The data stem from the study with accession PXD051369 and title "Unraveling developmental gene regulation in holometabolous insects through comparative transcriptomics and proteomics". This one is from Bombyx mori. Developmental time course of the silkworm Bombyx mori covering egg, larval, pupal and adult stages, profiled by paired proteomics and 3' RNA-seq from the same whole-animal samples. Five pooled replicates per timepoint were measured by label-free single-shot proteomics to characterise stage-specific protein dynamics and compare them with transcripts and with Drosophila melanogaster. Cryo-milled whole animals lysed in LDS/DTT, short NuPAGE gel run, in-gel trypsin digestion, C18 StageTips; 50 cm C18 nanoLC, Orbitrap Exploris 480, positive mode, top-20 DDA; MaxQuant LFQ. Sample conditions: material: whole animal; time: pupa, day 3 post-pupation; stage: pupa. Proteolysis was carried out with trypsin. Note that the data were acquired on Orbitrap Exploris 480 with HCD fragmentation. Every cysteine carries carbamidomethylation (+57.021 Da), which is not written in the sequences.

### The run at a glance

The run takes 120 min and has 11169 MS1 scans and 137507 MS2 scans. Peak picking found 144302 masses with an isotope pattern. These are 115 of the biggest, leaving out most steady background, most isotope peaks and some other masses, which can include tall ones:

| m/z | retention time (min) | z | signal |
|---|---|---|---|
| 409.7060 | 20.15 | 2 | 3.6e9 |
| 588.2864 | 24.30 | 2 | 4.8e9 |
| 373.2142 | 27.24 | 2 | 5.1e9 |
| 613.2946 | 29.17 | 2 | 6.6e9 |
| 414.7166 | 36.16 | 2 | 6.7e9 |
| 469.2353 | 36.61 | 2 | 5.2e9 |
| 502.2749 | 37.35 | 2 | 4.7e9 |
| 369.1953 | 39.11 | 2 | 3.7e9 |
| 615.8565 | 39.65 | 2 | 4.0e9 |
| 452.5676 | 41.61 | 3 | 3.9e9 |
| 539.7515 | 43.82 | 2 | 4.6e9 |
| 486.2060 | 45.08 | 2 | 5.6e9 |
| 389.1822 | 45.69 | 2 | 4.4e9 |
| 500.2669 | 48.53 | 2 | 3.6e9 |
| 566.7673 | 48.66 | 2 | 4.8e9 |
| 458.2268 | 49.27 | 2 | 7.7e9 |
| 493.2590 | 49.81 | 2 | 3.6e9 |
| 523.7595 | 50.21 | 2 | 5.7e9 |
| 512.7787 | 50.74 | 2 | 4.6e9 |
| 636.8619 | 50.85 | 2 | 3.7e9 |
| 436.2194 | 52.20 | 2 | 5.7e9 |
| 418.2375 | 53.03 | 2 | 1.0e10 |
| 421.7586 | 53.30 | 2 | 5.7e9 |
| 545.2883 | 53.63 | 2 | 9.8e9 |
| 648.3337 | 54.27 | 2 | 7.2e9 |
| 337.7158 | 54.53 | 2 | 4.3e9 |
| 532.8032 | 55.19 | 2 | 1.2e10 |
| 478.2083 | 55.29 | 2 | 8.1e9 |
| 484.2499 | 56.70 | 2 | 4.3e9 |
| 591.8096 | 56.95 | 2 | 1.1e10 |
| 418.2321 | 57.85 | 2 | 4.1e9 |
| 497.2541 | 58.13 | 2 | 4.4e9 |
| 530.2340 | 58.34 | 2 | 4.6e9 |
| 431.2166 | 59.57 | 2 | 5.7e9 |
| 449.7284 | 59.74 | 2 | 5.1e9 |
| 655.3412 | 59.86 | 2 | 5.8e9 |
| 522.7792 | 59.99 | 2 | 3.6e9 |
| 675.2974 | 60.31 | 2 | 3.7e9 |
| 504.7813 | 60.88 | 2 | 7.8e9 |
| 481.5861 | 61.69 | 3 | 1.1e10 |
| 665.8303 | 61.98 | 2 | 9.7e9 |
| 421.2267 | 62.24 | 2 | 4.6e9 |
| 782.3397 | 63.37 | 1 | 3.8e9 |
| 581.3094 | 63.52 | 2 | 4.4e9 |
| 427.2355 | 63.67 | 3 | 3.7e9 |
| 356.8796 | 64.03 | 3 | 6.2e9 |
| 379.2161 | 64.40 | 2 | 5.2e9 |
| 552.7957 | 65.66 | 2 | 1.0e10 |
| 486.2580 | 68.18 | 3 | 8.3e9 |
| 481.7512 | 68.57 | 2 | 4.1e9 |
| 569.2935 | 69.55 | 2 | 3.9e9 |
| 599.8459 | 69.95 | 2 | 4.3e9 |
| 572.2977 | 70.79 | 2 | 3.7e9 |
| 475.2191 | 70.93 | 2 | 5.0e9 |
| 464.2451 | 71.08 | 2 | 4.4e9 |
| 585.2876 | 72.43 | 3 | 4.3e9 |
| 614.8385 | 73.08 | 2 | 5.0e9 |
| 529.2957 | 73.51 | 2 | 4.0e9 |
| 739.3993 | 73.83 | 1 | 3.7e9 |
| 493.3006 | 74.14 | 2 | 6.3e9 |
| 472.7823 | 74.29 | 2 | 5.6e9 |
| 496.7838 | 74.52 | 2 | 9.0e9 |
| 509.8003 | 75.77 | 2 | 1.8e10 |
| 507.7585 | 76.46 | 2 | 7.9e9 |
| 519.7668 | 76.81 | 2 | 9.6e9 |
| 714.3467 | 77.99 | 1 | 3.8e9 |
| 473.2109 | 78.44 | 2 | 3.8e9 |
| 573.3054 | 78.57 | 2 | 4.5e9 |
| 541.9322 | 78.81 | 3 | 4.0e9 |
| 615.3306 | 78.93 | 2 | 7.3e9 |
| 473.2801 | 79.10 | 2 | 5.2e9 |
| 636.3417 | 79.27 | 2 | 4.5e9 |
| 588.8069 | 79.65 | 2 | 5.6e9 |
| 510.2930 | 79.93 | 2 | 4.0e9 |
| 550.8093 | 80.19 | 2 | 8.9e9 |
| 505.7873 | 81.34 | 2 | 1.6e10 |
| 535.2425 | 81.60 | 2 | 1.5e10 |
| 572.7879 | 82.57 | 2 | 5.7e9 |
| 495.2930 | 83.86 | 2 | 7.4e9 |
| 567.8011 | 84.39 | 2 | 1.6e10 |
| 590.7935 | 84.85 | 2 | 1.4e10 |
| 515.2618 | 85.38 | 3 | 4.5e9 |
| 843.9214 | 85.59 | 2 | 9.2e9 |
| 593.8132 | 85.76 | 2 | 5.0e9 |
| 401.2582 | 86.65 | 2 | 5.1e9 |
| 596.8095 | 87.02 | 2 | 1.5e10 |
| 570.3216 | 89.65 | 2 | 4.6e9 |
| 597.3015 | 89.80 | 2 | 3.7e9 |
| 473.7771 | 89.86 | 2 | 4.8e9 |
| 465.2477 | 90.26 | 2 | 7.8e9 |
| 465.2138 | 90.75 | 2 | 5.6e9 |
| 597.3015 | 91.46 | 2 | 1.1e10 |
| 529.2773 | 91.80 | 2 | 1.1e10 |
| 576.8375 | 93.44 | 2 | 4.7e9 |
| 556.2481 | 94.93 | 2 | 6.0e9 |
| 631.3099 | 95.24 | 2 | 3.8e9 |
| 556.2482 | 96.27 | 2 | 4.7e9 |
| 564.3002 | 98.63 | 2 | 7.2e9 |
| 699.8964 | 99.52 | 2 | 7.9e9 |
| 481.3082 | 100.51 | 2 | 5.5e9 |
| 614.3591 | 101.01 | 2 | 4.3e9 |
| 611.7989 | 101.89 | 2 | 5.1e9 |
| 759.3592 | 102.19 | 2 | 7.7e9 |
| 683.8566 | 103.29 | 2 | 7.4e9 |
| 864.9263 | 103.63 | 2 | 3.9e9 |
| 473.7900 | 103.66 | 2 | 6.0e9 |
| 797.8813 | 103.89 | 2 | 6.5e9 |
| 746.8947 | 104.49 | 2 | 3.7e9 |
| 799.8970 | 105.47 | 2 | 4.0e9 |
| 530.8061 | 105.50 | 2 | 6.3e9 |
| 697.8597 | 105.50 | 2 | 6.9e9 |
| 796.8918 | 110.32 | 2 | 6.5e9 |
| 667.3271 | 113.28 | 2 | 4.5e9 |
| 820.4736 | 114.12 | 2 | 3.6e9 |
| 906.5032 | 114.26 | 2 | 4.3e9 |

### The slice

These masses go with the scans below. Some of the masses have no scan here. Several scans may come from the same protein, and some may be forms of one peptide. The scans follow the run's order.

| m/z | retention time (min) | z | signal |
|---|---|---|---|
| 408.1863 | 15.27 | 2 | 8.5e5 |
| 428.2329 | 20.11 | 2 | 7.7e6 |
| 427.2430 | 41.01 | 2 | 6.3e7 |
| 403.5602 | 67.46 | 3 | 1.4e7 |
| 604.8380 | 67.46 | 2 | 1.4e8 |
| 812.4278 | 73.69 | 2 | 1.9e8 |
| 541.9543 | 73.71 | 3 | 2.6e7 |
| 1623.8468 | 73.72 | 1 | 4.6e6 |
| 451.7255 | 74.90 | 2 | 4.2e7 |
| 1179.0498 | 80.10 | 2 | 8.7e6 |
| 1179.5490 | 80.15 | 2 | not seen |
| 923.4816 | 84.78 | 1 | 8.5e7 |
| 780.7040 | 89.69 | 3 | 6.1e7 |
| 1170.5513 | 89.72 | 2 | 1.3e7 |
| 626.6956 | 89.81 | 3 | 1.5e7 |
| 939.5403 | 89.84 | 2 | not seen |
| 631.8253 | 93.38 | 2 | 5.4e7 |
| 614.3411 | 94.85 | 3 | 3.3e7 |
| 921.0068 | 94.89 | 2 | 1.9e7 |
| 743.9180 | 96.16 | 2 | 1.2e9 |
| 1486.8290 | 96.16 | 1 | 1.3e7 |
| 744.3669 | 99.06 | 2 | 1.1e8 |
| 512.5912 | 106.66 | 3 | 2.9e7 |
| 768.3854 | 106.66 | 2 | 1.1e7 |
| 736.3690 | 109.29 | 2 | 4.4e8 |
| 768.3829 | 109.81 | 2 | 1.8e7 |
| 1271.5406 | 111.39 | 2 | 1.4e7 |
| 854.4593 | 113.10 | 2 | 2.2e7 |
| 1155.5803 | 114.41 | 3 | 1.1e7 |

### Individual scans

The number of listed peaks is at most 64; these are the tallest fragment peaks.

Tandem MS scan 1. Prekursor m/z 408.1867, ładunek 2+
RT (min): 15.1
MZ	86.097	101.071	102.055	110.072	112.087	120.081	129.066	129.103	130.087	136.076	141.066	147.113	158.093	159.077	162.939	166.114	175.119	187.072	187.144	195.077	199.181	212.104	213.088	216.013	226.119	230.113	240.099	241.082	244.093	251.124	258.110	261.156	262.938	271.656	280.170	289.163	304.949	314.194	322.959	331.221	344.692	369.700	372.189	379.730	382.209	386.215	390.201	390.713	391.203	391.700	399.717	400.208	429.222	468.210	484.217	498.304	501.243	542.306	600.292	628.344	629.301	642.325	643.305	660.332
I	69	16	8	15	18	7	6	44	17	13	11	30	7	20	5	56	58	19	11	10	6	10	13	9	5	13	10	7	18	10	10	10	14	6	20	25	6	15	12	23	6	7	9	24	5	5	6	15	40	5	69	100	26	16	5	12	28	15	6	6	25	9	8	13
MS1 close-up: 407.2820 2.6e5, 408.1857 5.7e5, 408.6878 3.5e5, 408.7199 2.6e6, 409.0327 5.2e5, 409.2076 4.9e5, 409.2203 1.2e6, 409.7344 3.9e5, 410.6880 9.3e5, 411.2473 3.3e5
Proposed sequence: GEGAPDNR
P(correct): 0.98
Explained peaks:
m/z 102.055: immonium E
m/z 112.087: immonium R-NH3
m/z 158.093: y1-NH3
m/z 159.077: a2
m/z 175.119: y1
m/z 187.072: b2
m/z 244.093: b3
m/z 251.124: y4++
m/z 289.163: y2
m/z 484.217: y4-NH3
m/z 501.243: y4
m/z 629.301: y6

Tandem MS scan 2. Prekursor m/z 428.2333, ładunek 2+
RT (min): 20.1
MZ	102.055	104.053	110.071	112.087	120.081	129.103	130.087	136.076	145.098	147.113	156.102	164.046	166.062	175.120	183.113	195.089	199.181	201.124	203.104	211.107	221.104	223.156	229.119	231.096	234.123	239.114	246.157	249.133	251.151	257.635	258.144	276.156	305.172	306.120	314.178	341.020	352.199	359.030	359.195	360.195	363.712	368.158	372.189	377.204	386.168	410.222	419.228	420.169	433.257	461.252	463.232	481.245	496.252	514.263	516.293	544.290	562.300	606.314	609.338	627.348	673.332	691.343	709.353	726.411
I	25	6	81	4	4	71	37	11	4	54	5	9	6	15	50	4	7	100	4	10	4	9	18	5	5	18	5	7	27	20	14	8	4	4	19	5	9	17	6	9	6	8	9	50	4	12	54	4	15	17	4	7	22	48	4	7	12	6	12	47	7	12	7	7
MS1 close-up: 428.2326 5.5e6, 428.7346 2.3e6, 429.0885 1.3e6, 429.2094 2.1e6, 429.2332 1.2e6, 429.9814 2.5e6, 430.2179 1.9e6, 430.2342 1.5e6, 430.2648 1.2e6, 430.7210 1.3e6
Proposed sequence: EVLHTEK
P(correct): 0.99
Explained peaks:
m/z 102.055: a1
m/z 110.071: immonium H
m/z 129.103: y1-H2O
m/z 130.087: y1-NH3
m/z 147.113: y1
m/z 201.124: a2
m/z 203.104: TE-CO internal
m/z 211.107: b2-H2O
m/z 221.104: HT-H2O internal
m/z 223.156: LH-CO internal
m/z 229.119: b2
m/z 231.096: TE internal
m/z 239.114: HT internal
m/z 251.151: LH internal
m/z 257.635: y4++
m/z 258.144: y2-H2O
m/z 276.156: y2
m/z 305.172: y5-H2O++
m/z 314.178: y5++
m/z 352.199: LHT internal
m/z 359.195: y3-H2O
m/z 363.712: y6++
m/z 368.158: HTE internal
m/z 377.204: y3
m/z 419.228: precursor-H2O++
m/z 461.252: b4-H2O
m/z 496.252: y4-H2O
m/z 514.263: y4
m/z 562.300: b5-H2O
m/z 609.338: y5-H2O
m/z 627.348: y5
m/z 691.343: b6-H2O
m/z 709.353: b6
m/z 726.411: y6

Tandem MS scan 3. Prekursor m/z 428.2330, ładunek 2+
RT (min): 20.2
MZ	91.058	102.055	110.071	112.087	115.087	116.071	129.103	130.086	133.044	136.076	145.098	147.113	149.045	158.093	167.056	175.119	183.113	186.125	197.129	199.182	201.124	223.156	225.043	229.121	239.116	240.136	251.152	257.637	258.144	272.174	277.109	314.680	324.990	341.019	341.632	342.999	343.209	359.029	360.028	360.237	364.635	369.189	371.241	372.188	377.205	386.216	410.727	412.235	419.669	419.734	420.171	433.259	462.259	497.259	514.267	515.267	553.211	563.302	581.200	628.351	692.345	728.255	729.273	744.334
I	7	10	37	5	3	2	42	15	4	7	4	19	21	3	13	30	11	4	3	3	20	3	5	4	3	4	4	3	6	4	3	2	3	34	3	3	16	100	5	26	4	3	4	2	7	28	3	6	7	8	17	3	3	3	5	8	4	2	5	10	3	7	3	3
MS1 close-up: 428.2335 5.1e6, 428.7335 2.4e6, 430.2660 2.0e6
The same precursor as scan 2 and at about the same time. Recurring here: that scan's b2, y1, y3, y4 and y4++.
Proposed sequence: EVLHTEK
P(correct): 0.75
Explained peaks:
m/z 102.055: a1
m/z 110.071: immonium H
m/z 129.103: y1-H2O
m/z 130.086: y1-NH3
m/z 147.113: y1
m/z 201.124: a2
m/z 229.121: b2
m/z 240.136: b4++
m/z 257.637: y4++
m/z 258.144: y2-H2O
m/z 377.205: y3
m/z 514.267: y4

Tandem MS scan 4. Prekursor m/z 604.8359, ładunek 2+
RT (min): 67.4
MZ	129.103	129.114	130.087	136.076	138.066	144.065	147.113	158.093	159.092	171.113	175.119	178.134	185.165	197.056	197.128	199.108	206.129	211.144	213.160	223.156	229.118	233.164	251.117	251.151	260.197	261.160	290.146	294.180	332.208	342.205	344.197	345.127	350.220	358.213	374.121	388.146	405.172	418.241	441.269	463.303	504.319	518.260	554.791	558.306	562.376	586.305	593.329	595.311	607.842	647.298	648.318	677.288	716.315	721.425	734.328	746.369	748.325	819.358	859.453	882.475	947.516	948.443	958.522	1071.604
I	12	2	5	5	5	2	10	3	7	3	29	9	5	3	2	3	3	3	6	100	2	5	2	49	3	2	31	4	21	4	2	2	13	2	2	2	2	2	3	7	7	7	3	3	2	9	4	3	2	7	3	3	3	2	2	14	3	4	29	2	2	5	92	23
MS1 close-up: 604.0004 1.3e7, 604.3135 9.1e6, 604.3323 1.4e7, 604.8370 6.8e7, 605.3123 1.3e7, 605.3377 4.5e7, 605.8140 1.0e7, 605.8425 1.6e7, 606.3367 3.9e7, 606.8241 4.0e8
Proposed sequence: HIVLVEIDDR
P(correct): 0.99
Explained peaks:
m/z 129.114: immonium R
m/z 158.093: y1-NH3
m/z 175.119: y1
m/z 185.165: IV-CO internal
m/z 213.160: IV internal
m/z 223.156: a2
m/z 229.118: VE internal
m/z 251.151: b2
m/z 290.146: y2
m/z 332.208: b3-H2O
m/z 342.205: LVE internal
m/z 350.220: b3
m/z 388.146: y3-NH3
m/z 405.172: y3
m/z 441.269: VLVE internal
m/z 463.303: b4
m/z 518.260: y4
m/z 562.376: b5
m/z 647.298: y5
m/z 746.369: y6
m/z 859.453: y7
m/z 958.522: y8
m/z 1071.604: y9

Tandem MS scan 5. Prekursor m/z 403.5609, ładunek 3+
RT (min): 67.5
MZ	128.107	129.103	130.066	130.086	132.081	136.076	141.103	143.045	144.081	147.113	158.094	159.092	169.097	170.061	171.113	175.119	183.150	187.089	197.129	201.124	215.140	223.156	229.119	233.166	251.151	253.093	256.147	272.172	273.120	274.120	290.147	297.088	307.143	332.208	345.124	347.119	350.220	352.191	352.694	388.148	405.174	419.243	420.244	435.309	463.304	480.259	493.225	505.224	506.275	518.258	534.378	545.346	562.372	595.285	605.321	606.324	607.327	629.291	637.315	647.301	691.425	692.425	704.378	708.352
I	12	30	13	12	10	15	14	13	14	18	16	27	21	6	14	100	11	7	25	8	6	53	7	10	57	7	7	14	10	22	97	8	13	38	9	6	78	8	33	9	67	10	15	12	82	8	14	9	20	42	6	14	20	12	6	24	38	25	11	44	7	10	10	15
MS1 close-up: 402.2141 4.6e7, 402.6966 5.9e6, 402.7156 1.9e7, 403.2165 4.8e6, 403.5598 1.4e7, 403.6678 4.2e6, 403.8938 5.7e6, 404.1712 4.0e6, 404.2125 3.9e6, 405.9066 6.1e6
The same neutral mass as scan 4, at another charge and at about the same time. Shared peaks include scan 4's b3, b4, b5, y1, y2, y3, y4 and y5.
Proposed sequence: HIVLVEIDDR
P(correct): 0.99
Explained peaks:
m/z 158.094: y1-NH3
m/z 175.119: y1
m/z 201.124: VE-CO internal
m/z 223.156: a2
m/z 229.119: VE internal
m/z 251.151: b2
m/z 273.120: y2-NH3
m/z 290.147: y2
m/z 332.208: b3-H2O
m/z 350.220: b3
m/z 388.148: y3-NH3
m/z 405.174: y3
m/z 435.309: a4
m/z 463.304: b4
m/z 518.258: y4
m/z 534.378: a5
m/z 562.372: b5
m/z 629.291: y5-H2O
m/z 647.301: y5

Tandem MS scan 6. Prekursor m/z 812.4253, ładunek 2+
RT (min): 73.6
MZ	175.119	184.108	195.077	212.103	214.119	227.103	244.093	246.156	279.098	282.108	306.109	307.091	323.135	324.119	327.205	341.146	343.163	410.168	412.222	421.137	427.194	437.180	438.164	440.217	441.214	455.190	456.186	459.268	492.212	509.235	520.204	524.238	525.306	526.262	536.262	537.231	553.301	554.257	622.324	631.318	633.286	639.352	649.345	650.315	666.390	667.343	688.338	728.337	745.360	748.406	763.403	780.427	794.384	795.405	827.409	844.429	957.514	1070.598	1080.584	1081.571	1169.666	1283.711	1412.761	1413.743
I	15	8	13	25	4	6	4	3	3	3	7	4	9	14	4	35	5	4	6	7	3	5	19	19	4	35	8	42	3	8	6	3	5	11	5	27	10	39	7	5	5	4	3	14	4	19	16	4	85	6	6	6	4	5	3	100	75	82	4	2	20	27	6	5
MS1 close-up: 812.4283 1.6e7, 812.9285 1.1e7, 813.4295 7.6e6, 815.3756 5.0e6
Proposed sequence: NPENVLIVGGGDGGVAR
P(correct): 0.99
Explained peaks:
m/z 175.119: y1
m/z 184.108: a2
m/z 195.077: b2-NH3
m/z 212.103: b2
m/z 214.119: NV internal
m/z 227.103: PE internal
m/z 244.093: EN internal
m/z 246.156: y2
m/z 323.135: b3-H2O
m/z 324.119: b3-NH3
m/z 327.205: NVL internal
m/z 341.146: b3
m/z 343.163: ENV internal
m/z 427.194: a4
m/z 437.180: b4-H2O
m/z 438.164: b4-NH3
m/z 440.217: PENV internal
m/z 455.190: b4
m/z 459.268: y5
m/z 526.262: a5
m/z 537.231: b5-NH3
m/z 553.301: PENVL internal
m/z 554.257: b5
m/z 631.318: y7
m/z 639.352: a6
m/z 650.315: b6-NH3
m/z 667.343: b6
m/z 688.338: y8
m/z 728.337: y9-NH3
m/z 745.360: y9
m/z 763.403: b7-NH3
m/z 780.427: b7
m/z 827.409: y10-NH3
m/z 844.429: y10
m/z 957.514: y11
m/z 1070.598: y12
m/z 1169.666: y13
m/z 1283.711: y14
m/z 1412.761: y15

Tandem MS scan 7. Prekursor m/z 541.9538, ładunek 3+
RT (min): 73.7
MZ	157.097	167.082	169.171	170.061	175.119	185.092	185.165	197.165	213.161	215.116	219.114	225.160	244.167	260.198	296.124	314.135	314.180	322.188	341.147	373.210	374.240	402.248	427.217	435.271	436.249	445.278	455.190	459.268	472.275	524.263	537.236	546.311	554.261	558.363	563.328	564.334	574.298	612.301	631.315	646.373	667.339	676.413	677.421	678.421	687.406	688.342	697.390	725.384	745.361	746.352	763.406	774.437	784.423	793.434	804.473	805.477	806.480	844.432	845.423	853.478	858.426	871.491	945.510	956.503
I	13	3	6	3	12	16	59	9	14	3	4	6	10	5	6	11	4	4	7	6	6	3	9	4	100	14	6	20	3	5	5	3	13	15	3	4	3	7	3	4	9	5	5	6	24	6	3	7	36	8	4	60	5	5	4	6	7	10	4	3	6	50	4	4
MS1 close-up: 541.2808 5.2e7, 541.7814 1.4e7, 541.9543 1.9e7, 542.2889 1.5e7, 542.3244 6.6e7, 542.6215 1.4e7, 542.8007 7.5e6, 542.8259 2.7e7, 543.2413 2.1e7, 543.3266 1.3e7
Same neutral mass as scan 6, in a different charge state and at about the same time. The peaks in common include that scan's b5, b6, y1, y5, y7, y8, y9 and y10.
Proposed sequence: NPENVLIVGGGDGGVAR
P(correct): 0.99
Explained peaks:
m/z 175.119: y1
m/z 341.147: b3
m/z 402.248: y4
m/z 455.190: b4
m/z 459.268: y5
m/z 537.236: b5-NH3
m/z 554.261: b5
m/z 574.298: y6
m/z 631.315: y7
m/z 667.339: b6
m/z 688.342: y8
m/z 745.361: y9
m/z 763.406: b7-NH3
m/z 844.432: y10
Likely co-fragmented peptide: M(ox)EQLQLFR/2 at m/z 540.78, with y2 322.188, y3 435.271, y4 563.328, y5 676.413, y6 804.473

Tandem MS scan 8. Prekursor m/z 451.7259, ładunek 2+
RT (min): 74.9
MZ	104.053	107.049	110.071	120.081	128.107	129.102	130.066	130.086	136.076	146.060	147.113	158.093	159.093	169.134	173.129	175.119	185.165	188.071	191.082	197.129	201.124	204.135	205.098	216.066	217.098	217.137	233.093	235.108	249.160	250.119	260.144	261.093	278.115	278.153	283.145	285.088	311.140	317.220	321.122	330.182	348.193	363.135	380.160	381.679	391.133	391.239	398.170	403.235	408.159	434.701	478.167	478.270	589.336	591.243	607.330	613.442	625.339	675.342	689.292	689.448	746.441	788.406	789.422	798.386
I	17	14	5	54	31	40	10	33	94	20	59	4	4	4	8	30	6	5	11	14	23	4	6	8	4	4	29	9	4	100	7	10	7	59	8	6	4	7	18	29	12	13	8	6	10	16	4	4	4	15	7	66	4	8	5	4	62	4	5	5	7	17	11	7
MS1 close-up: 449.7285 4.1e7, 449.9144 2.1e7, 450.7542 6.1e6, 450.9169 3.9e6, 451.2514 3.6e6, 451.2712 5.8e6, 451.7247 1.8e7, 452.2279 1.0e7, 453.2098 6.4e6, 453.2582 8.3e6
Proposed sequence: NYFSLMK
P(correct): 0.99
Explained peaks:
m/z 104.053: immonium M
m/z 120.081: immonium F
m/z 129.102: y1-H2O
m/z 130.086: y1-NH3
m/z 136.076: immonium Y
m/z 147.113: y1
m/z 173.129: SL-CO internal
m/z 201.124: SL internal
m/z 217.098: FS-H2O internal
m/z 235.108: FS internal
m/z 250.119: a2
m/z 260.144: y2-H2O
m/z 278.115: b2
m/z 278.153: y2
m/z 283.145: YF-CO internal
m/z 311.140: YF internal
m/z 330.182: FSL-H2O internal
m/z 348.193: FSL internal
m/z 380.160: YFS-H2O internal
m/z 391.239: y3
m/z 398.170: YFS internal
m/z 408.159: b3-NH3
m/z 478.270: y4
m/z 607.330: y5-H2O
m/z 625.339: y5
m/z 788.406: y6

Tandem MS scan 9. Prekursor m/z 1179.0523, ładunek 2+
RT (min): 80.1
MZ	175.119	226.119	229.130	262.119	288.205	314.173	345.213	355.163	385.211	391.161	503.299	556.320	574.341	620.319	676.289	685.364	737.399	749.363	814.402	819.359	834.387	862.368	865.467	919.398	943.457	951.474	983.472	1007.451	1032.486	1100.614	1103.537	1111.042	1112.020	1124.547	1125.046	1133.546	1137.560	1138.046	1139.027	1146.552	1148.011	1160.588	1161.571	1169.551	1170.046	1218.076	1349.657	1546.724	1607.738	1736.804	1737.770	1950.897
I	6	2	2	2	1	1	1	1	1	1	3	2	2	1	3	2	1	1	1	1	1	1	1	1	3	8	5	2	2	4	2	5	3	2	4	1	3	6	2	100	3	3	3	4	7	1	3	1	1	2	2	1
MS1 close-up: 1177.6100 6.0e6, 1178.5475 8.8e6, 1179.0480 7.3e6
Proposed sequence: FNEPQLTFTRDEEEAM(ox)NLR picked at isotope +1
P(correct): 0.90
Explained peaks:
m/z 175.119: y1
m/z 262.119: b2
m/z 288.205: y2
m/z 391.161: b3
m/z 556.320: y5-CH4SO
m/z 620.319: y5
m/z 685.364: y6-CH4SO
m/z 749.363: y6
m/z 814.402: y7-CH4SO
m/z 943.457: y8-CH4SO
m/z 951.474: y16-CH4SO++
m/z 983.472: y16++
m/z 1007.451: y8
m/z 1146.552: precursor-CH4SO++
m/z 1169.551: precursor-H2O++
m/z 1170.046: precursor-NH3++
m/z 1349.657: b11
m/z 1607.738: b13

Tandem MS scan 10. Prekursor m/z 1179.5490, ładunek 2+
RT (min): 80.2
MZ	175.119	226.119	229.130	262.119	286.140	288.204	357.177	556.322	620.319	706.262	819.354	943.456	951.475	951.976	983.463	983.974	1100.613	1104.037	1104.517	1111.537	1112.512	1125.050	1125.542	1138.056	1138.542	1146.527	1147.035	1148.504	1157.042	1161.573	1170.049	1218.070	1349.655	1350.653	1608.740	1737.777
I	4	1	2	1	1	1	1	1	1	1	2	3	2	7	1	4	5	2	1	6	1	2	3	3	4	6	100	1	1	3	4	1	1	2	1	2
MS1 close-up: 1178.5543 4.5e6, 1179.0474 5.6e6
Proposed sequence: FNEPQLTFTRDEEEAM(ox)NLR picked at isotope +2
P(correct): 0.65
Could also be: FNEPQ(deam)LTFTRDEEEAM(ox)NLR picked at isotope +1, probability 0.20
A deamidated peptide is hard to tell from a heavier isotope of the unmodified one.
Explained peaks (top candidate):
m/z 175.119: y1
m/z 262.119: b2
m/z 288.204: y2
m/z 556.322: y5-CH4SO
m/z 620.319: y5
m/z 943.456: y8-CH4SO
m/z 1349.655: b11
m/z 1350.653: b11 M+1

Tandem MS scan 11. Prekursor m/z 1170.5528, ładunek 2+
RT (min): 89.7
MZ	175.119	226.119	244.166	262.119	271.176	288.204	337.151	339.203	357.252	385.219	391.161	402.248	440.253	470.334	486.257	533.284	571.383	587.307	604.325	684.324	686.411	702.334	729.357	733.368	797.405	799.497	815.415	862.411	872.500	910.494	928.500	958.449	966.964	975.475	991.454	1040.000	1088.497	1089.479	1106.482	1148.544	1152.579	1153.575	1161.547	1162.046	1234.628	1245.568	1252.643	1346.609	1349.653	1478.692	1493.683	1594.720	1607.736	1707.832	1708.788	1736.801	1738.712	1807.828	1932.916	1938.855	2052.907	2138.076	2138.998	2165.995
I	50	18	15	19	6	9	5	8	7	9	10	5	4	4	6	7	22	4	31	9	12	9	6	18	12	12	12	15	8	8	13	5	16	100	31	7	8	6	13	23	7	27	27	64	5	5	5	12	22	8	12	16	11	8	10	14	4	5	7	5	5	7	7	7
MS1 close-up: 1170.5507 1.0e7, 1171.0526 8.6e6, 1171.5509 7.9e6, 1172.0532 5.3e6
Proposed sequence: FNEPQLTFTRDEEEAMNLR
P(correct): 0.99
Explained peaks:
m/z 175.119: y1
m/z 226.119: PQ internal
m/z 262.119: b2
m/z 271.176: y2-NH3
m/z 288.204: y2
m/z 339.203: PQL internal
m/z 385.219: y3-NH3
m/z 391.161: b3
m/z 402.248: y3
m/z 440.253: PQLT internal
m/z 533.284: y4
m/z 604.325: y5
m/z 729.357: b6
m/z 733.368: y6
m/z 862.411: y7
m/z 966.964: y16-NH3++
m/z 975.475: y16++
m/z 991.454: y8
m/z 1040.000: y17++
m/z 1088.497: y18-NH3++
m/z 1106.482: y9
m/z 1161.547: precursor-H2O++
m/z 1162.046: precursor-NH3++
m/z 1234.628: b10
m/z 1346.609: y11-NH3
m/z 1349.653: b11
m/z 1478.692: b12
m/z 1493.683: y12-NH3
m/z 1594.720: y13-NH3
m/z 1607.736: b13
m/z 1807.828: b15
m/z 1932.916: y16-NH3
m/z 1938.855: b16
m/z 2052.907: b17
m/z 2165.995: b18

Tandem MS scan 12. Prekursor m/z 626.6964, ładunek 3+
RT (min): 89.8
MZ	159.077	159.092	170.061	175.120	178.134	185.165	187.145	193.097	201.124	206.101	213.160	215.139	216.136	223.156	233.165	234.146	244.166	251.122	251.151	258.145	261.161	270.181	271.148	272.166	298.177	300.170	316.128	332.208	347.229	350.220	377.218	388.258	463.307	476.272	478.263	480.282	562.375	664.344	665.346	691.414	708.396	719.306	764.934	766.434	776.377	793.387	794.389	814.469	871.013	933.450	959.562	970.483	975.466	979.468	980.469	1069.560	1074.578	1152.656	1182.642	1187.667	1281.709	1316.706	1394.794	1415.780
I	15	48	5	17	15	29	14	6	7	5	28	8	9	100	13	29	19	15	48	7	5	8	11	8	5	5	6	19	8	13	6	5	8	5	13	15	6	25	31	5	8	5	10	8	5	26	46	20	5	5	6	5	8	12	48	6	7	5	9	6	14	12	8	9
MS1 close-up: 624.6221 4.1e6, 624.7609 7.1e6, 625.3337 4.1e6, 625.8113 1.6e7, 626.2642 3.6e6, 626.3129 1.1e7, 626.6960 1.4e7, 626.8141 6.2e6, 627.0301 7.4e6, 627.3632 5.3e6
Relative to scan 5, this peptide measures about 669.41 Da heavier. Shared peaks include that scan's b2, b3, b4 and b5. Moved by the same mass: that scan's y2 to 959.562 (y8 here), y3 to 1074.578 (y9 here), y4 to 1187.667 (y10 here), y5 to 1316.706 (y11 here).
Proposed sequence: HIVLVEIDDRVIELSK
P(correct): 0.99
Explained peaks:
m/z 216.136: y2-H2O
m/z 223.156: a2
m/z 234.146: y2
m/z 251.151: b2
m/z 332.208: b3-H2O
m/z 347.229: y3
m/z 350.220: b3
m/z 463.307: b4
m/z 476.272: y4
m/z 480.282: y8++
m/z 562.375: b5
m/z 691.414: b6
m/z 708.396: y12++
m/z 764.934: y13++
m/z 766.434: b13++
m/z 814.469: y14++
m/z 871.013: y15++
m/z 959.562: y8
m/z 1074.578: y9
m/z 1187.667: y10
m/z 1316.706: y11
m/z 1415.780: y12

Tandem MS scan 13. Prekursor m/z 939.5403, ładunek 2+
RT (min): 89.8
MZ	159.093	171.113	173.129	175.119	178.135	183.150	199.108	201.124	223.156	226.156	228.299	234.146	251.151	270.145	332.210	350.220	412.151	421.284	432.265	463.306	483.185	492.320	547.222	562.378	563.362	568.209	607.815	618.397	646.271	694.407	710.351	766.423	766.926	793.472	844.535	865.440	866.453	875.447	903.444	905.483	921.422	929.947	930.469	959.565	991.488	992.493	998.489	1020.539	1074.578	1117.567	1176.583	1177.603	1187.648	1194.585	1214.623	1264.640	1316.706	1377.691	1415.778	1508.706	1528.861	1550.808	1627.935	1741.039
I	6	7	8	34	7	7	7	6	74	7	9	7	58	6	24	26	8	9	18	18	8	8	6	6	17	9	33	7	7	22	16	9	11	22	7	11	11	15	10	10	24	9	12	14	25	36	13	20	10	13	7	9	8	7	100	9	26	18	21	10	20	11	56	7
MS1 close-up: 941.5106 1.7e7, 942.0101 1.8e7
The same neutral mass as scan 12, at another charge and at about the same time. Shared peaks include that scan's b5, b13++, y2, y8, y9, y10, y11 and y12.
Proposed sequence: HIVLVEIDDRVIELSK
P(correct): 0.99
Explained peaks:
m/z 223.156: a2
m/z 234.146: y2
m/z 251.151: b2
m/z 332.210: b3-H2O
m/z 350.220: b3
m/z 463.306: b4
m/z 562.378: b5
m/z 766.423: b13++
m/z 766.926: b13++ M+1
m/z 844.535: y7
m/z 959.565: y8
m/z 1074.578: y9
m/z 1187.648: y10
m/z 1316.706: y11
m/z 1415.778: y12
m/z 1528.861: y13
m/z 1627.935: y14
m/z 1741.039: y15

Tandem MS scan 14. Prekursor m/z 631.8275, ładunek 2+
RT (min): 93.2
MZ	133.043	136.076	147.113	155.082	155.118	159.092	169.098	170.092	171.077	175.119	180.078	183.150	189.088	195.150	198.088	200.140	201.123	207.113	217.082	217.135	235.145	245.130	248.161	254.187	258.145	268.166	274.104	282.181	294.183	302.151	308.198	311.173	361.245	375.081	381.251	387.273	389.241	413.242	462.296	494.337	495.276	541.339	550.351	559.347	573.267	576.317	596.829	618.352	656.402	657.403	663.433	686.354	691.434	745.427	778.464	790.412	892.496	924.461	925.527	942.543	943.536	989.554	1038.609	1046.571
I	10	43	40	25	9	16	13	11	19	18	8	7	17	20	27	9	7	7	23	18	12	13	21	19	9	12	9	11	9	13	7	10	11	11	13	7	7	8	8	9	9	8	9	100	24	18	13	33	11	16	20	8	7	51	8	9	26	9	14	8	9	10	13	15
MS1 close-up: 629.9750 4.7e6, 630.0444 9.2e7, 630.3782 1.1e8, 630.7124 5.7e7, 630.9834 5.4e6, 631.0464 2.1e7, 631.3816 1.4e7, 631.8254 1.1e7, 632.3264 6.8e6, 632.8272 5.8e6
Proposed sequence: TDGPFWPTLTK
P(correct): 0.99
Explained peaks:
m/z 147.113: y1
m/z 159.092: immonium W
m/z 189.088: a2
m/z 217.082: b2
m/z 248.161: y2
m/z 274.104: b3
m/z 302.151: GPF internal
m/z 361.245: y3
m/z 413.242: PTLT internal
m/z 462.296: y4
m/z 495.276: y8++
m/z 541.339: y5-H2O
m/z 559.347: y5
m/z 745.427: y6
m/z 892.496: y7
m/z 989.554: y8
m/z 1046.571: y9

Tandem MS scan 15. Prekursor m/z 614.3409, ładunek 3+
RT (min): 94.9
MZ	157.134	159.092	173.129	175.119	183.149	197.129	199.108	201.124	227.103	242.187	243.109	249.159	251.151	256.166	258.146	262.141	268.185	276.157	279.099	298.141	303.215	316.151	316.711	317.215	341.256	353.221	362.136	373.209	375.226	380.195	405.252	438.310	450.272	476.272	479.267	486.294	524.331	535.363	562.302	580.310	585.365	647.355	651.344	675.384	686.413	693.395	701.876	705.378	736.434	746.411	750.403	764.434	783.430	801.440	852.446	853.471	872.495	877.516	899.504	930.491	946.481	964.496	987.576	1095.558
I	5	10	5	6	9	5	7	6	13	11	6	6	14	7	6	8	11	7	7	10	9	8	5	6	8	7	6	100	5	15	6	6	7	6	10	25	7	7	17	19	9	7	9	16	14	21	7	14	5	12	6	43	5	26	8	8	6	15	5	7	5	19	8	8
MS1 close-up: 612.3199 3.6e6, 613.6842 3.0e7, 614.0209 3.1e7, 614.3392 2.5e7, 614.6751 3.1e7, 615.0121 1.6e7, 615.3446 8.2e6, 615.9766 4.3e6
Proposed sequence: LHEVTIALYDTVLPEK
P(correct): 0.99
Explained peaks:
m/z 173.129: VT-CO internal
m/z 199.108: PE-CO internal
m/z 201.124: VT internal
m/z 227.103: PE internal
m/z 251.151: b2
m/z 258.146: y2-H2O
m/z 276.157: y2
m/z 279.099: YD internal
m/z 298.141: DTV-H2O internal
m/z 316.151: DTV internal
m/z 373.209: y3
m/z 380.195: b3
m/z 479.267: b4
m/z 486.294: y4
m/z 562.302: b5-H2O
m/z 580.310: b5
m/z 585.365: y5
m/z 675.384: b6-H2O
m/z 686.413: y6
m/z 693.395: b6
m/z 736.434: a7
m/z 764.434: b7
m/z 783.430: b14++
m/z 801.440: y7
m/z 877.516: b8
m/z 946.481: y8-H2O
m/z 964.496: y8
Likely co-fragmented peptide: LKVPPPINQFTQTLDK/3 at m/z 613.68, with b2 242.187, y2 262.141, b3 341.256, y3 375.226, b4 438.310, y4 476.272, b5 535.363, y6 705.378, y7 852.446

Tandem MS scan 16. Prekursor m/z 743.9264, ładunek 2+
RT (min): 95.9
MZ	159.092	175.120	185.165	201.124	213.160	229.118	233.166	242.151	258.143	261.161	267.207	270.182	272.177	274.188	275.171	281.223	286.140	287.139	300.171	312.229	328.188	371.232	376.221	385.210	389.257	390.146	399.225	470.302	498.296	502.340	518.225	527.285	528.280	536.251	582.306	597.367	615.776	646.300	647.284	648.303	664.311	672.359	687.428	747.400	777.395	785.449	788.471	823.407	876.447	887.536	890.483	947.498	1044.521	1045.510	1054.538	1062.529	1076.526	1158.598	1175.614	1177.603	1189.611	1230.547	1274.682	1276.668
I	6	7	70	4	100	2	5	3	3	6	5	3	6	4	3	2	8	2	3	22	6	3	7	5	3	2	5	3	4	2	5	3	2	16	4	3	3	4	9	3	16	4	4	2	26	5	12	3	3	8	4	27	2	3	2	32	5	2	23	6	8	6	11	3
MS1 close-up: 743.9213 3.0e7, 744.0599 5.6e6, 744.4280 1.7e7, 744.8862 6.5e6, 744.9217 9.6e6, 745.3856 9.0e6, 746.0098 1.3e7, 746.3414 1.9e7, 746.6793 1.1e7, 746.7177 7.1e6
Proposed sequence: VLVLDGIIQCTQK
P(correct): 0.90
Explained peaks:
m/z 185.165: a2
m/z 201.124: LD-CO internal
m/z 213.160: b2
m/z 229.118: LD internal
m/z 242.151: IQ internal
m/z 258.143: y2-NH3
m/z 275.171: y2
m/z 286.140: LDG internal
m/z 312.229: b3
m/z 328.188: VLD internal
m/z 376.221: y3
m/z 385.210: VLDG internal
m/z 390.146: QCT internal
m/z 399.225: LDGI internal
m/z 536.251: y4
m/z 597.367: b6
m/z 646.300: y5-H2O
m/z 647.284: y5-NH3
m/z 664.311: y5
m/z 777.395: y6
m/z 890.483: y7
m/z 947.498: y8
m/z 1044.521: y9-H2O
m/z 1045.510: y9-NH3
m/z 1062.529: y9
m/z 1175.614: y10
m/z 1274.682: y11
Likely co-fragmented peptide: WLLEAEVSVSAER/2 at m/z 744.89, with y1 175.120, b2 300.171, y7 747.400, y8 876.447, y10 1076.526, y11 1189.611

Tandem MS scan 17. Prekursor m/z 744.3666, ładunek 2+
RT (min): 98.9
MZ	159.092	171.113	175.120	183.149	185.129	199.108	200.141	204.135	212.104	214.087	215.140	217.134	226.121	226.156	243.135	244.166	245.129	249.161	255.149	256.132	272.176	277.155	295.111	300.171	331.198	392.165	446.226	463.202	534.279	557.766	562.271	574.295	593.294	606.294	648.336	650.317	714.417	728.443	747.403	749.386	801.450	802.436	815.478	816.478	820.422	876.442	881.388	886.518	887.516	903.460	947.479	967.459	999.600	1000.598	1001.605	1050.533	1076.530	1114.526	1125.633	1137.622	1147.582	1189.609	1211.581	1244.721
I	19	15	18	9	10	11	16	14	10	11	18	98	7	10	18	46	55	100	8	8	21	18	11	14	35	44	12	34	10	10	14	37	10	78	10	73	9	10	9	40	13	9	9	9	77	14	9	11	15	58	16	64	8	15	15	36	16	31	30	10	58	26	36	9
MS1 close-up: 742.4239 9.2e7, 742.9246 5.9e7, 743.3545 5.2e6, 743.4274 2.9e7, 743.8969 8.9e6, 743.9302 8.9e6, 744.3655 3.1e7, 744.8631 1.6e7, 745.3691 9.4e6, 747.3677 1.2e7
Proposed sequence: YLPFM(ox)AVGFDSPK
P(correct): 0.99
Explained peaks:
m/z 226.156: y2-H2O
m/z 244.166: y2
m/z 249.161: a2
m/z 277.155: b2
m/z 331.198: y3
m/z 392.165: PFM(ox) internal
m/z 446.226: y4
m/z 463.202: PFM(ox)A internal
m/z 557.766: y10++
m/z 562.271: PFM(ox)AV internal
m/z 574.295: y11-CH4SO++
m/z 593.294: y5
m/z 606.294: y11++
m/z 650.317: y6
m/z 749.386: y7
m/z 820.422: y8
m/z 903.460: y9-CH4SO
m/z 967.459: y9
m/z 1050.533: y10-CH4SO
m/z 1114.526: y10
m/z 1147.582: y11-CH4SO
m/z 1211.581: y11
Likely co-fragmented peptide: WLLEAEVSVSAER/2 at m/z 744.89, with y1 175.120, b2 300.171, y6 648.336, y7 747.403, y8 876.442, y9 947.479, y10 1076.530, y11 1189.609

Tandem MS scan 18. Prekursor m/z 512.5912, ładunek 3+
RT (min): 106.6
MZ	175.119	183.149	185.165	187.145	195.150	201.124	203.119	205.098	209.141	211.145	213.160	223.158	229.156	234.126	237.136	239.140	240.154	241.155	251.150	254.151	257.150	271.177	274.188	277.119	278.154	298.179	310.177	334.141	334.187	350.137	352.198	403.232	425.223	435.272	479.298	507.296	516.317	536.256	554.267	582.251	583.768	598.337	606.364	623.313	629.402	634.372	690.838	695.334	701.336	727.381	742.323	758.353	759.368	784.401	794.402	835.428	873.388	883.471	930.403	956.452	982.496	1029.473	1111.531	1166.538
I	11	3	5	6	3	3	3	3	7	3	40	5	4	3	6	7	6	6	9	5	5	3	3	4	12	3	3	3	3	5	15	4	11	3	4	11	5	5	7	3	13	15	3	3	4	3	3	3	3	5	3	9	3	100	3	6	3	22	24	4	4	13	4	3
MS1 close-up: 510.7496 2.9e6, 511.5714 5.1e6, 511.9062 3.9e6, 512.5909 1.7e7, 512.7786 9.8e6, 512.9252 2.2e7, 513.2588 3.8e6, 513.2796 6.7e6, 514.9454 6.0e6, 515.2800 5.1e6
Proposed sequence: (ac)-LTLHVGDGFEFMK
P(correct): 0.85
Explained peaks:
m/z 229.156: a2
m/z 239.140: b2-H2O
m/z 254.151: b4++
m/z 257.150: b2
m/z 278.154: y2
m/z 334.141: GFE internal
m/z 334.187: TLH-H2O internal
m/z 352.198: TLH internal
m/z 425.223: y3
m/z 479.298: a4
m/z 507.296: b4
m/z 536.256: y4-H2O
m/z 554.267: y4
m/z 583.768: y10++
m/z 606.364: b5
m/z 690.838: y12++
m/z 695.334: b12++
m/z 701.336: y5
m/z 758.353: y6
m/z 835.428: b8
m/z 873.388: y7
m/z 930.403: y8
m/z 982.496: b9
m/z 1029.473: y9
m/z 1111.531: b10
m/z 1166.538: y10

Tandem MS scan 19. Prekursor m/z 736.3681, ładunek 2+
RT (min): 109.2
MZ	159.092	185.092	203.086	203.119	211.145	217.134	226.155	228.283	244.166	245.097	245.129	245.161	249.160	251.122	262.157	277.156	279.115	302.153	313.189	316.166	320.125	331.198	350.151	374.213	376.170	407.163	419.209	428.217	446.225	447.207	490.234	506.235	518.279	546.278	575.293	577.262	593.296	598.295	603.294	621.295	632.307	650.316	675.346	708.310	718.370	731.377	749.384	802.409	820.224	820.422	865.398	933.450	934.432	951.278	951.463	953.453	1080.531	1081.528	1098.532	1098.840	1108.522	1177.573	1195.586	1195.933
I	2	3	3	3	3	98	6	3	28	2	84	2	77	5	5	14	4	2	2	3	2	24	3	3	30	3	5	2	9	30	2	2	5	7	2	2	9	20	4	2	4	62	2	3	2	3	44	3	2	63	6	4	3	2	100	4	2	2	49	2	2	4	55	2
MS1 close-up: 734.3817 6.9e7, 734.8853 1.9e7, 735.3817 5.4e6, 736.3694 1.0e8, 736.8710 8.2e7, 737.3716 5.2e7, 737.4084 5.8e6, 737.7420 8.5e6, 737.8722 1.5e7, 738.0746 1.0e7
Against scan 17, the neutral mass is about 16.00 Da lighter. Shared peaks include that scan's b2, y2, y3, y4, y5, y6, y7 and y8. Shifted by that mass, divided by the ion's charge: scan 17's y9 to 951.463, y10 to 1098.532, y11 to 1195.586, y11++ to 598.295.
Proposed sequence: YLPFMAVGFDSPK
P(correct): 0.99
Explained peaks:
m/z 185.092: SP internal
m/z 203.086: MA internal
m/z 211.145: LP internal
m/z 217.134: PF-CO internal
m/z 226.155: y2-H2O
m/z 244.166: y2
m/z 245.129: PF internal
m/z 249.160: a2
m/z 251.122: FM-CO internal
m/z 277.156: b2
m/z 279.115: FM internal
m/z 302.153: MAV internal
m/z 313.189: y3-H2O
m/z 320.125: GFD internal
m/z 331.198: y3
m/z 374.213: b3
m/z 376.170: PFM internal
m/z 428.217: y4-H2O
m/z 446.225: y4
m/z 447.207: PFMA internal
m/z 546.278: PFMAV internal
m/z 593.296: y5
m/z 598.295: y11++
m/z 603.294: PFMAVG internal
m/z 632.307: y6-H2O
m/z 650.316: y6
m/z 731.377: y7-H2O
m/z 749.384: y7
m/z 802.409: y8-H2O
m/z 820.422: y8
m/z 933.450: y9-H2O
m/z 934.432: y9-NH3
m/z 951.463: y9
m/z 1080.531: y10-H2O
m/z 1081.528: y10-H2O M+1
m/z 1098.532: y10
m/z 1177.573: y11-H2O
m/z 1195.586: y11

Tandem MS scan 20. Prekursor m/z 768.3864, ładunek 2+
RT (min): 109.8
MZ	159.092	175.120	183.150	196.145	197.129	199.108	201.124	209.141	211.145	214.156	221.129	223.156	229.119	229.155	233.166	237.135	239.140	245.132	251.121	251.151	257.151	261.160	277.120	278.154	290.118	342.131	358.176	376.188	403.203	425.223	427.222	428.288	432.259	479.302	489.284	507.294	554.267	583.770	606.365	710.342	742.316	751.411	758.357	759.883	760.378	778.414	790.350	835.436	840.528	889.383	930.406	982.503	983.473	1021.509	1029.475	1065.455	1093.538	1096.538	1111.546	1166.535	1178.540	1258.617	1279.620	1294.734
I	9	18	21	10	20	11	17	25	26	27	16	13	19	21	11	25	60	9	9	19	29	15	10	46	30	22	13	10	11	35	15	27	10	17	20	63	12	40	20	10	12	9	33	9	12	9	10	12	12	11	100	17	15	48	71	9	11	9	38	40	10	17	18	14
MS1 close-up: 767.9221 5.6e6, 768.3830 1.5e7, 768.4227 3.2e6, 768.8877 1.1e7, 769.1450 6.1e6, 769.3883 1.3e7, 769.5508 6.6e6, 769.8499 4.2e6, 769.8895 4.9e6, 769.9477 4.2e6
The same neutral mass as scan 18, in a different charge state, but 3 min later. Shared peaks include scan 18's y2, y3, y4, y6, y8, y9, y10 and y10++.
Proposed sequence: (ac)-LTLHVGDGFEFMK
P(correct): 0.75
Explained peaks:
m/z 209.141: HV-CO internal
m/z 223.156: LH-CO internal
m/z 229.155: a2
m/z 237.135: HV internal
m/z 239.140: b2-H2O
m/z 251.151: LH internal
m/z 257.151: b2
m/z 277.120: FE internal
m/z 278.154: y2
m/z 425.223: y3
m/z 479.302: a4
m/z 489.284: b4-H2O
m/z 507.294: b4
m/z 554.267: y4
m/z 583.770: y10++
m/z 606.365: b5
m/z 758.357: y6
m/z 778.414: b7
m/z 835.436: b8
m/z 930.406: y8
m/z 982.503: b9
m/z 1029.475: y9
m/z 1093.538: b10-H2O
m/z 1111.546: b10
m/z 1166.535: y10
m/z 1258.617: b11
m/z 1279.620: y11

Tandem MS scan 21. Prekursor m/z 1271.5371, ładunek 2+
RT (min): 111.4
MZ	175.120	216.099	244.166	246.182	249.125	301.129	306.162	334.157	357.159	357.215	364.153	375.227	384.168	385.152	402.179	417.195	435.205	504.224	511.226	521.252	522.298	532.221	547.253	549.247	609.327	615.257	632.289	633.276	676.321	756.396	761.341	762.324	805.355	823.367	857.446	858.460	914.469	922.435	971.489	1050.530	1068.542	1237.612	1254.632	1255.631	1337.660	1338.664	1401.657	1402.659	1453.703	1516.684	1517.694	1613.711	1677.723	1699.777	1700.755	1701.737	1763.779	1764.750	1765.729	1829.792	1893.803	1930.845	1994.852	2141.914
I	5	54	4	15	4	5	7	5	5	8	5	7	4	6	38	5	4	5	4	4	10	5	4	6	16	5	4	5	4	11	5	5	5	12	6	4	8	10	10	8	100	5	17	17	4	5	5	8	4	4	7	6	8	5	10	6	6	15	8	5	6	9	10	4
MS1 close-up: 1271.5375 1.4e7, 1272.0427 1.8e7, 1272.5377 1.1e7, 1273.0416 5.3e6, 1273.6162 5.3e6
Proposed sequence: TNWFTESCDM(ox)WPGGTFSFEVK
P(correct): 0.99
Explained peaks:
m/z 216.099: b2
m/z 246.182: y2
m/z 249.125: FT internal
m/z 301.129: NW internal
m/z 306.162: WF-CO internal
m/z 334.157: WF internal
m/z 357.215: y3-H2O
m/z 364.153: SFE internal
m/z 375.227: y3
m/z 384.168: b3-H2O
m/z 385.152: b3-NH3
m/z 402.179: b3
m/z 417.195: WFT-H2O internal
m/z 435.205: WFT internal
m/z 521.252: a4
m/z 522.298: y4
m/z 532.221: b4-NH3
m/z 547.253: PGGTFS internal
m/z 549.247: b4
m/z 609.327: y5
m/z 632.289: b5-H2O
m/z 633.276: b5-NH3
m/z 756.396: y6
m/z 857.446: y7
m/z 914.469: y8
m/z 971.489: y9
m/z 1050.530: y10-H2O
m/z 1068.542: y10
m/z 1254.632: y11
m/z 1255.631: y11 M+1
m/z 1337.660: y12-CH4SO
m/z 1338.664: y12-CH4SO M+1
m/z 1401.657: y12
m/z 1402.659: y12 M+1
m/z 1516.684: y13
m/z 1517.694: y13 M+1

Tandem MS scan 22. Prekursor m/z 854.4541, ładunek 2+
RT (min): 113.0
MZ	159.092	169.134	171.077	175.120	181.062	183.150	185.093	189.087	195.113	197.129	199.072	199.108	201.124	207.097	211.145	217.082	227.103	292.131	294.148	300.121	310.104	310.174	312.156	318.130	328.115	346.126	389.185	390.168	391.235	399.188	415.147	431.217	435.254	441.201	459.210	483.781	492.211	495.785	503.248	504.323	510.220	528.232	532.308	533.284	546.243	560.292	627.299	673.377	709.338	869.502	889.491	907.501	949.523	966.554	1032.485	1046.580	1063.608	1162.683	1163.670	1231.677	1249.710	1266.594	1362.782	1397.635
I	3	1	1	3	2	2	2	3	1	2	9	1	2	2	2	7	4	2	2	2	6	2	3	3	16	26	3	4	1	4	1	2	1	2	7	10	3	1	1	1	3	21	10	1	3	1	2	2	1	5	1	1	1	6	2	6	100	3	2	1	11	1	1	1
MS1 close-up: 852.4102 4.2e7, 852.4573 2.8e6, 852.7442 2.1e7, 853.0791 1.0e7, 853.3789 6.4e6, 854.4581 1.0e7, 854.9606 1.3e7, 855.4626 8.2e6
Proposed sequence: (ac)-SSEISVPPPVLWAQR
P(correct): 0.99
Explained peaks:
m/z 159.092: immonium W
m/z 169.134: VP-CO internal
m/z 175.120: y1
m/z 189.087: a2
m/z 195.113: PP internal
m/z 197.129: VP internal
m/z 199.072: b2-H2O
m/z 201.124: IS internal
m/z 217.082: b2
m/z 318.130: a3
m/z 328.115: b3-H2O
m/z 346.126: b3
m/z 391.235: VPPP internal
m/z 431.217: a4
m/z 435.254: y7++
m/z 441.201: b4-H2O
m/z 459.210: b4
m/z 483.781: y8++
m/z 504.323: PPPVL internal
m/z 528.232: b5-H2O
m/z 532.308: y9++
m/z 546.243: b5
m/z 560.292: y4
m/z 627.299: b6-H2O
m/z 673.377: y5
m/z 869.502: y7
m/z 949.523: y8-NH3
m/z 966.554: y8
m/z 1046.580: y9-NH3
m/z 1063.608: y9
m/z 1162.683: y10
m/z 1249.710: y11
m/z 1362.782: y12

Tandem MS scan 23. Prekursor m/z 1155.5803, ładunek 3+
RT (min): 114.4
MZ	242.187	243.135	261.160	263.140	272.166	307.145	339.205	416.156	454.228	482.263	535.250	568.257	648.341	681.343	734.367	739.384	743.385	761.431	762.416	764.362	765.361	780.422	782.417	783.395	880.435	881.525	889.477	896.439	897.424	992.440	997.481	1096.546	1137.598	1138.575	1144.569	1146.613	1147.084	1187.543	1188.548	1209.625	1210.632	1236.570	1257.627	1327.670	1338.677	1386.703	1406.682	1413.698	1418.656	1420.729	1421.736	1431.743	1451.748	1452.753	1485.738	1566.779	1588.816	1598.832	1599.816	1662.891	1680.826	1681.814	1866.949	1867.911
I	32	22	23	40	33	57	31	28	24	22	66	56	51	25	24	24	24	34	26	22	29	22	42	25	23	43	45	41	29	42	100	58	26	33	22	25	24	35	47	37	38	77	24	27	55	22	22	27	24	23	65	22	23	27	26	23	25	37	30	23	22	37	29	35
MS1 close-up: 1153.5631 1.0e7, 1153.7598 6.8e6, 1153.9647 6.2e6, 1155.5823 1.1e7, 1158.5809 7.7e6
Proposed sequence: SALKPDGIVCSQAGTIWNDIELVTNTLNFCK
P(correct): 0.99
Explained peaks:
m/z 272.166: b3
m/z 307.145: y2
m/z 416.156: WND internal
m/z 482.263: PDGIV internal
m/z 568.257: y4
m/z 681.343: y5
m/z 734.367: b15-H2O++
m/z 743.385: b15++
m/z 764.362: y6-H2O
m/z 765.361: y6-NH3
m/z 881.525: b9
m/z 896.439: y7
m/z 997.481: y8
m/z 1096.546: y9
m/z 1209.625: y10
m/z 1210.632: y10 M+1
m/z 1327.670: b13
m/z 1338.677: y11
m/z 1451.748: y12
m/z 1452.753: y12 M+1
m/z 1485.738: b15
m/z 1566.779: y13
m/z 1598.832: b16
m/z 1680.826: y14

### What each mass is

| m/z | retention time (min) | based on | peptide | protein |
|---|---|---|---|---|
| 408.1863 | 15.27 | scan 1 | GEGAPDNR | p23-like protein (Q5CCL6) |
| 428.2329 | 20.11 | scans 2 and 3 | EVLHTEK | Spermidine synthase (A0A8R2AL29) |
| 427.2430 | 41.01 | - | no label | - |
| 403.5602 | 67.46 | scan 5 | HIVLVEIDDR | Spermidine synthase (A0A8R2AL29) |
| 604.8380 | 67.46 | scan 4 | HIVLVEIDDR | Spermidine synthase (A0A8R2AL29) |
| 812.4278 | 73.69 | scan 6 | NPENVLIVGGGDGGVAR | Spermidine synthase (A0A8R2AL29) |
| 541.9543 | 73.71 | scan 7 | NPENVLIVGGGDGGVAR | Spermidine synthase (A0A8R2AL29) |
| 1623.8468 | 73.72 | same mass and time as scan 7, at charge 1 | NPENVLIVGGGDGGVAR | Spermidine synthase (A0A8R2AL29) |
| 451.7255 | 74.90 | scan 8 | NYFSLMK | Spermidine synthase (A0A8R2AL29) |
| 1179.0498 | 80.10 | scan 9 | FNEPQLTFTRDEEEAM(ox)NLR picked at isotope +1 | Spermidine synthase (A0A8R2AL29) |
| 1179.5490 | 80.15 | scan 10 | FNEPQLTFTRDEEEAM(ox)NLR picked at isotope +2 (uncertain) | Spermidine synthase (A0A8R2AL29) |
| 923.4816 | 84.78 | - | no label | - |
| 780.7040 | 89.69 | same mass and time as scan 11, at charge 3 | FNEPQLTFTRDEEEAMNLR | Spermidine synthase (A0A8R2AL29) |
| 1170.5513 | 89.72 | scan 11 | FNEPQLTFTRDEEEAMNLR | Spermidine synthase (A0A8R2AL29) |
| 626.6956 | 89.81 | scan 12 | HIVLVEIDDRVIELSK | Spermidine synthase (A0A8R2AL29) |
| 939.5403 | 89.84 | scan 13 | HIVLVEIDDRVIELSK | Spermidine synthase (A0A8R2AL29) |
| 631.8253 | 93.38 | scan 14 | TDGPFWPTLTK | p23-like protein (Q5CCL6) |
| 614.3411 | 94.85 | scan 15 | LHEVTIALYDTVLPEK | p23-like protein (Q5CCL6) |
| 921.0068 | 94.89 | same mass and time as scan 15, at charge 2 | LHEVTIALYDTVLPEK | p23-like protein (Q5CCL6) |
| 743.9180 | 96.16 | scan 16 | VLVLDGIIQCTQK | Spermidine synthase (A0A8R2AL29) |
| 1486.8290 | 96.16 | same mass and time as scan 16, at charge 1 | VLVLDGIIQCTQK | Spermidine synthase (A0A8R2AL29) |
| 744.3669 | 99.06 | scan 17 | YLPFM(ox)AVGFDSPK | Spermidine synthase (A0A8R2AL29) |
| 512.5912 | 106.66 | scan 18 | (ac)-LTLHVGDGFEFMK | Spermidine synthase (A0A8R2AL29) |
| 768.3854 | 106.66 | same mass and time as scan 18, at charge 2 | (ac)-LTLHVGDGFEFMK | Spermidine synthase (A0A8R2AL29) |
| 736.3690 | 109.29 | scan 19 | YLPFMAVGFDSPK | Spermidine synthase (A0A8R2AL29) |
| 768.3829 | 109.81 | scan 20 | (ac)-LTLHVGDGFEFMK (uncertain) | Spermidine synthase (A0A8R2AL29), if the peptide is right |
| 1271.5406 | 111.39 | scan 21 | TNWFTESCDM(ox)WPGGTFSFEVK | Spermidine synthase (A0A8R2AL29) |
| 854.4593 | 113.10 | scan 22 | (ac)-SSEISVPPPVLWAQR | p23-like protein (Q5CCL6) |
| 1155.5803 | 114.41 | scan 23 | SALKPDGIVCSQAGTIWNDIELVTNTLNFCK | Spermidine synthase (A0A8R2AL29) |

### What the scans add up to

- Scans 1, 14, 15 and 22: 4 peptides of p23-like protein (692504, Q5CCL6). These scans cover residues 2-16, 44-67 and 86-96 of its 164 residues.
- Scans 2, 4, 5, 6, 7, 8, 9, 10, 11, 12, 13, 16, 17, 18, 19, 21 and 23: 11 peptides of Spermidine synthase (101742094, A0A8R2AL29). These scans cover residues 6-33, 50-62, 81-97, 107-122, 124-149, 176-213 and 247-265 of its 287 residues. Scans 3 and 20 may belong here too.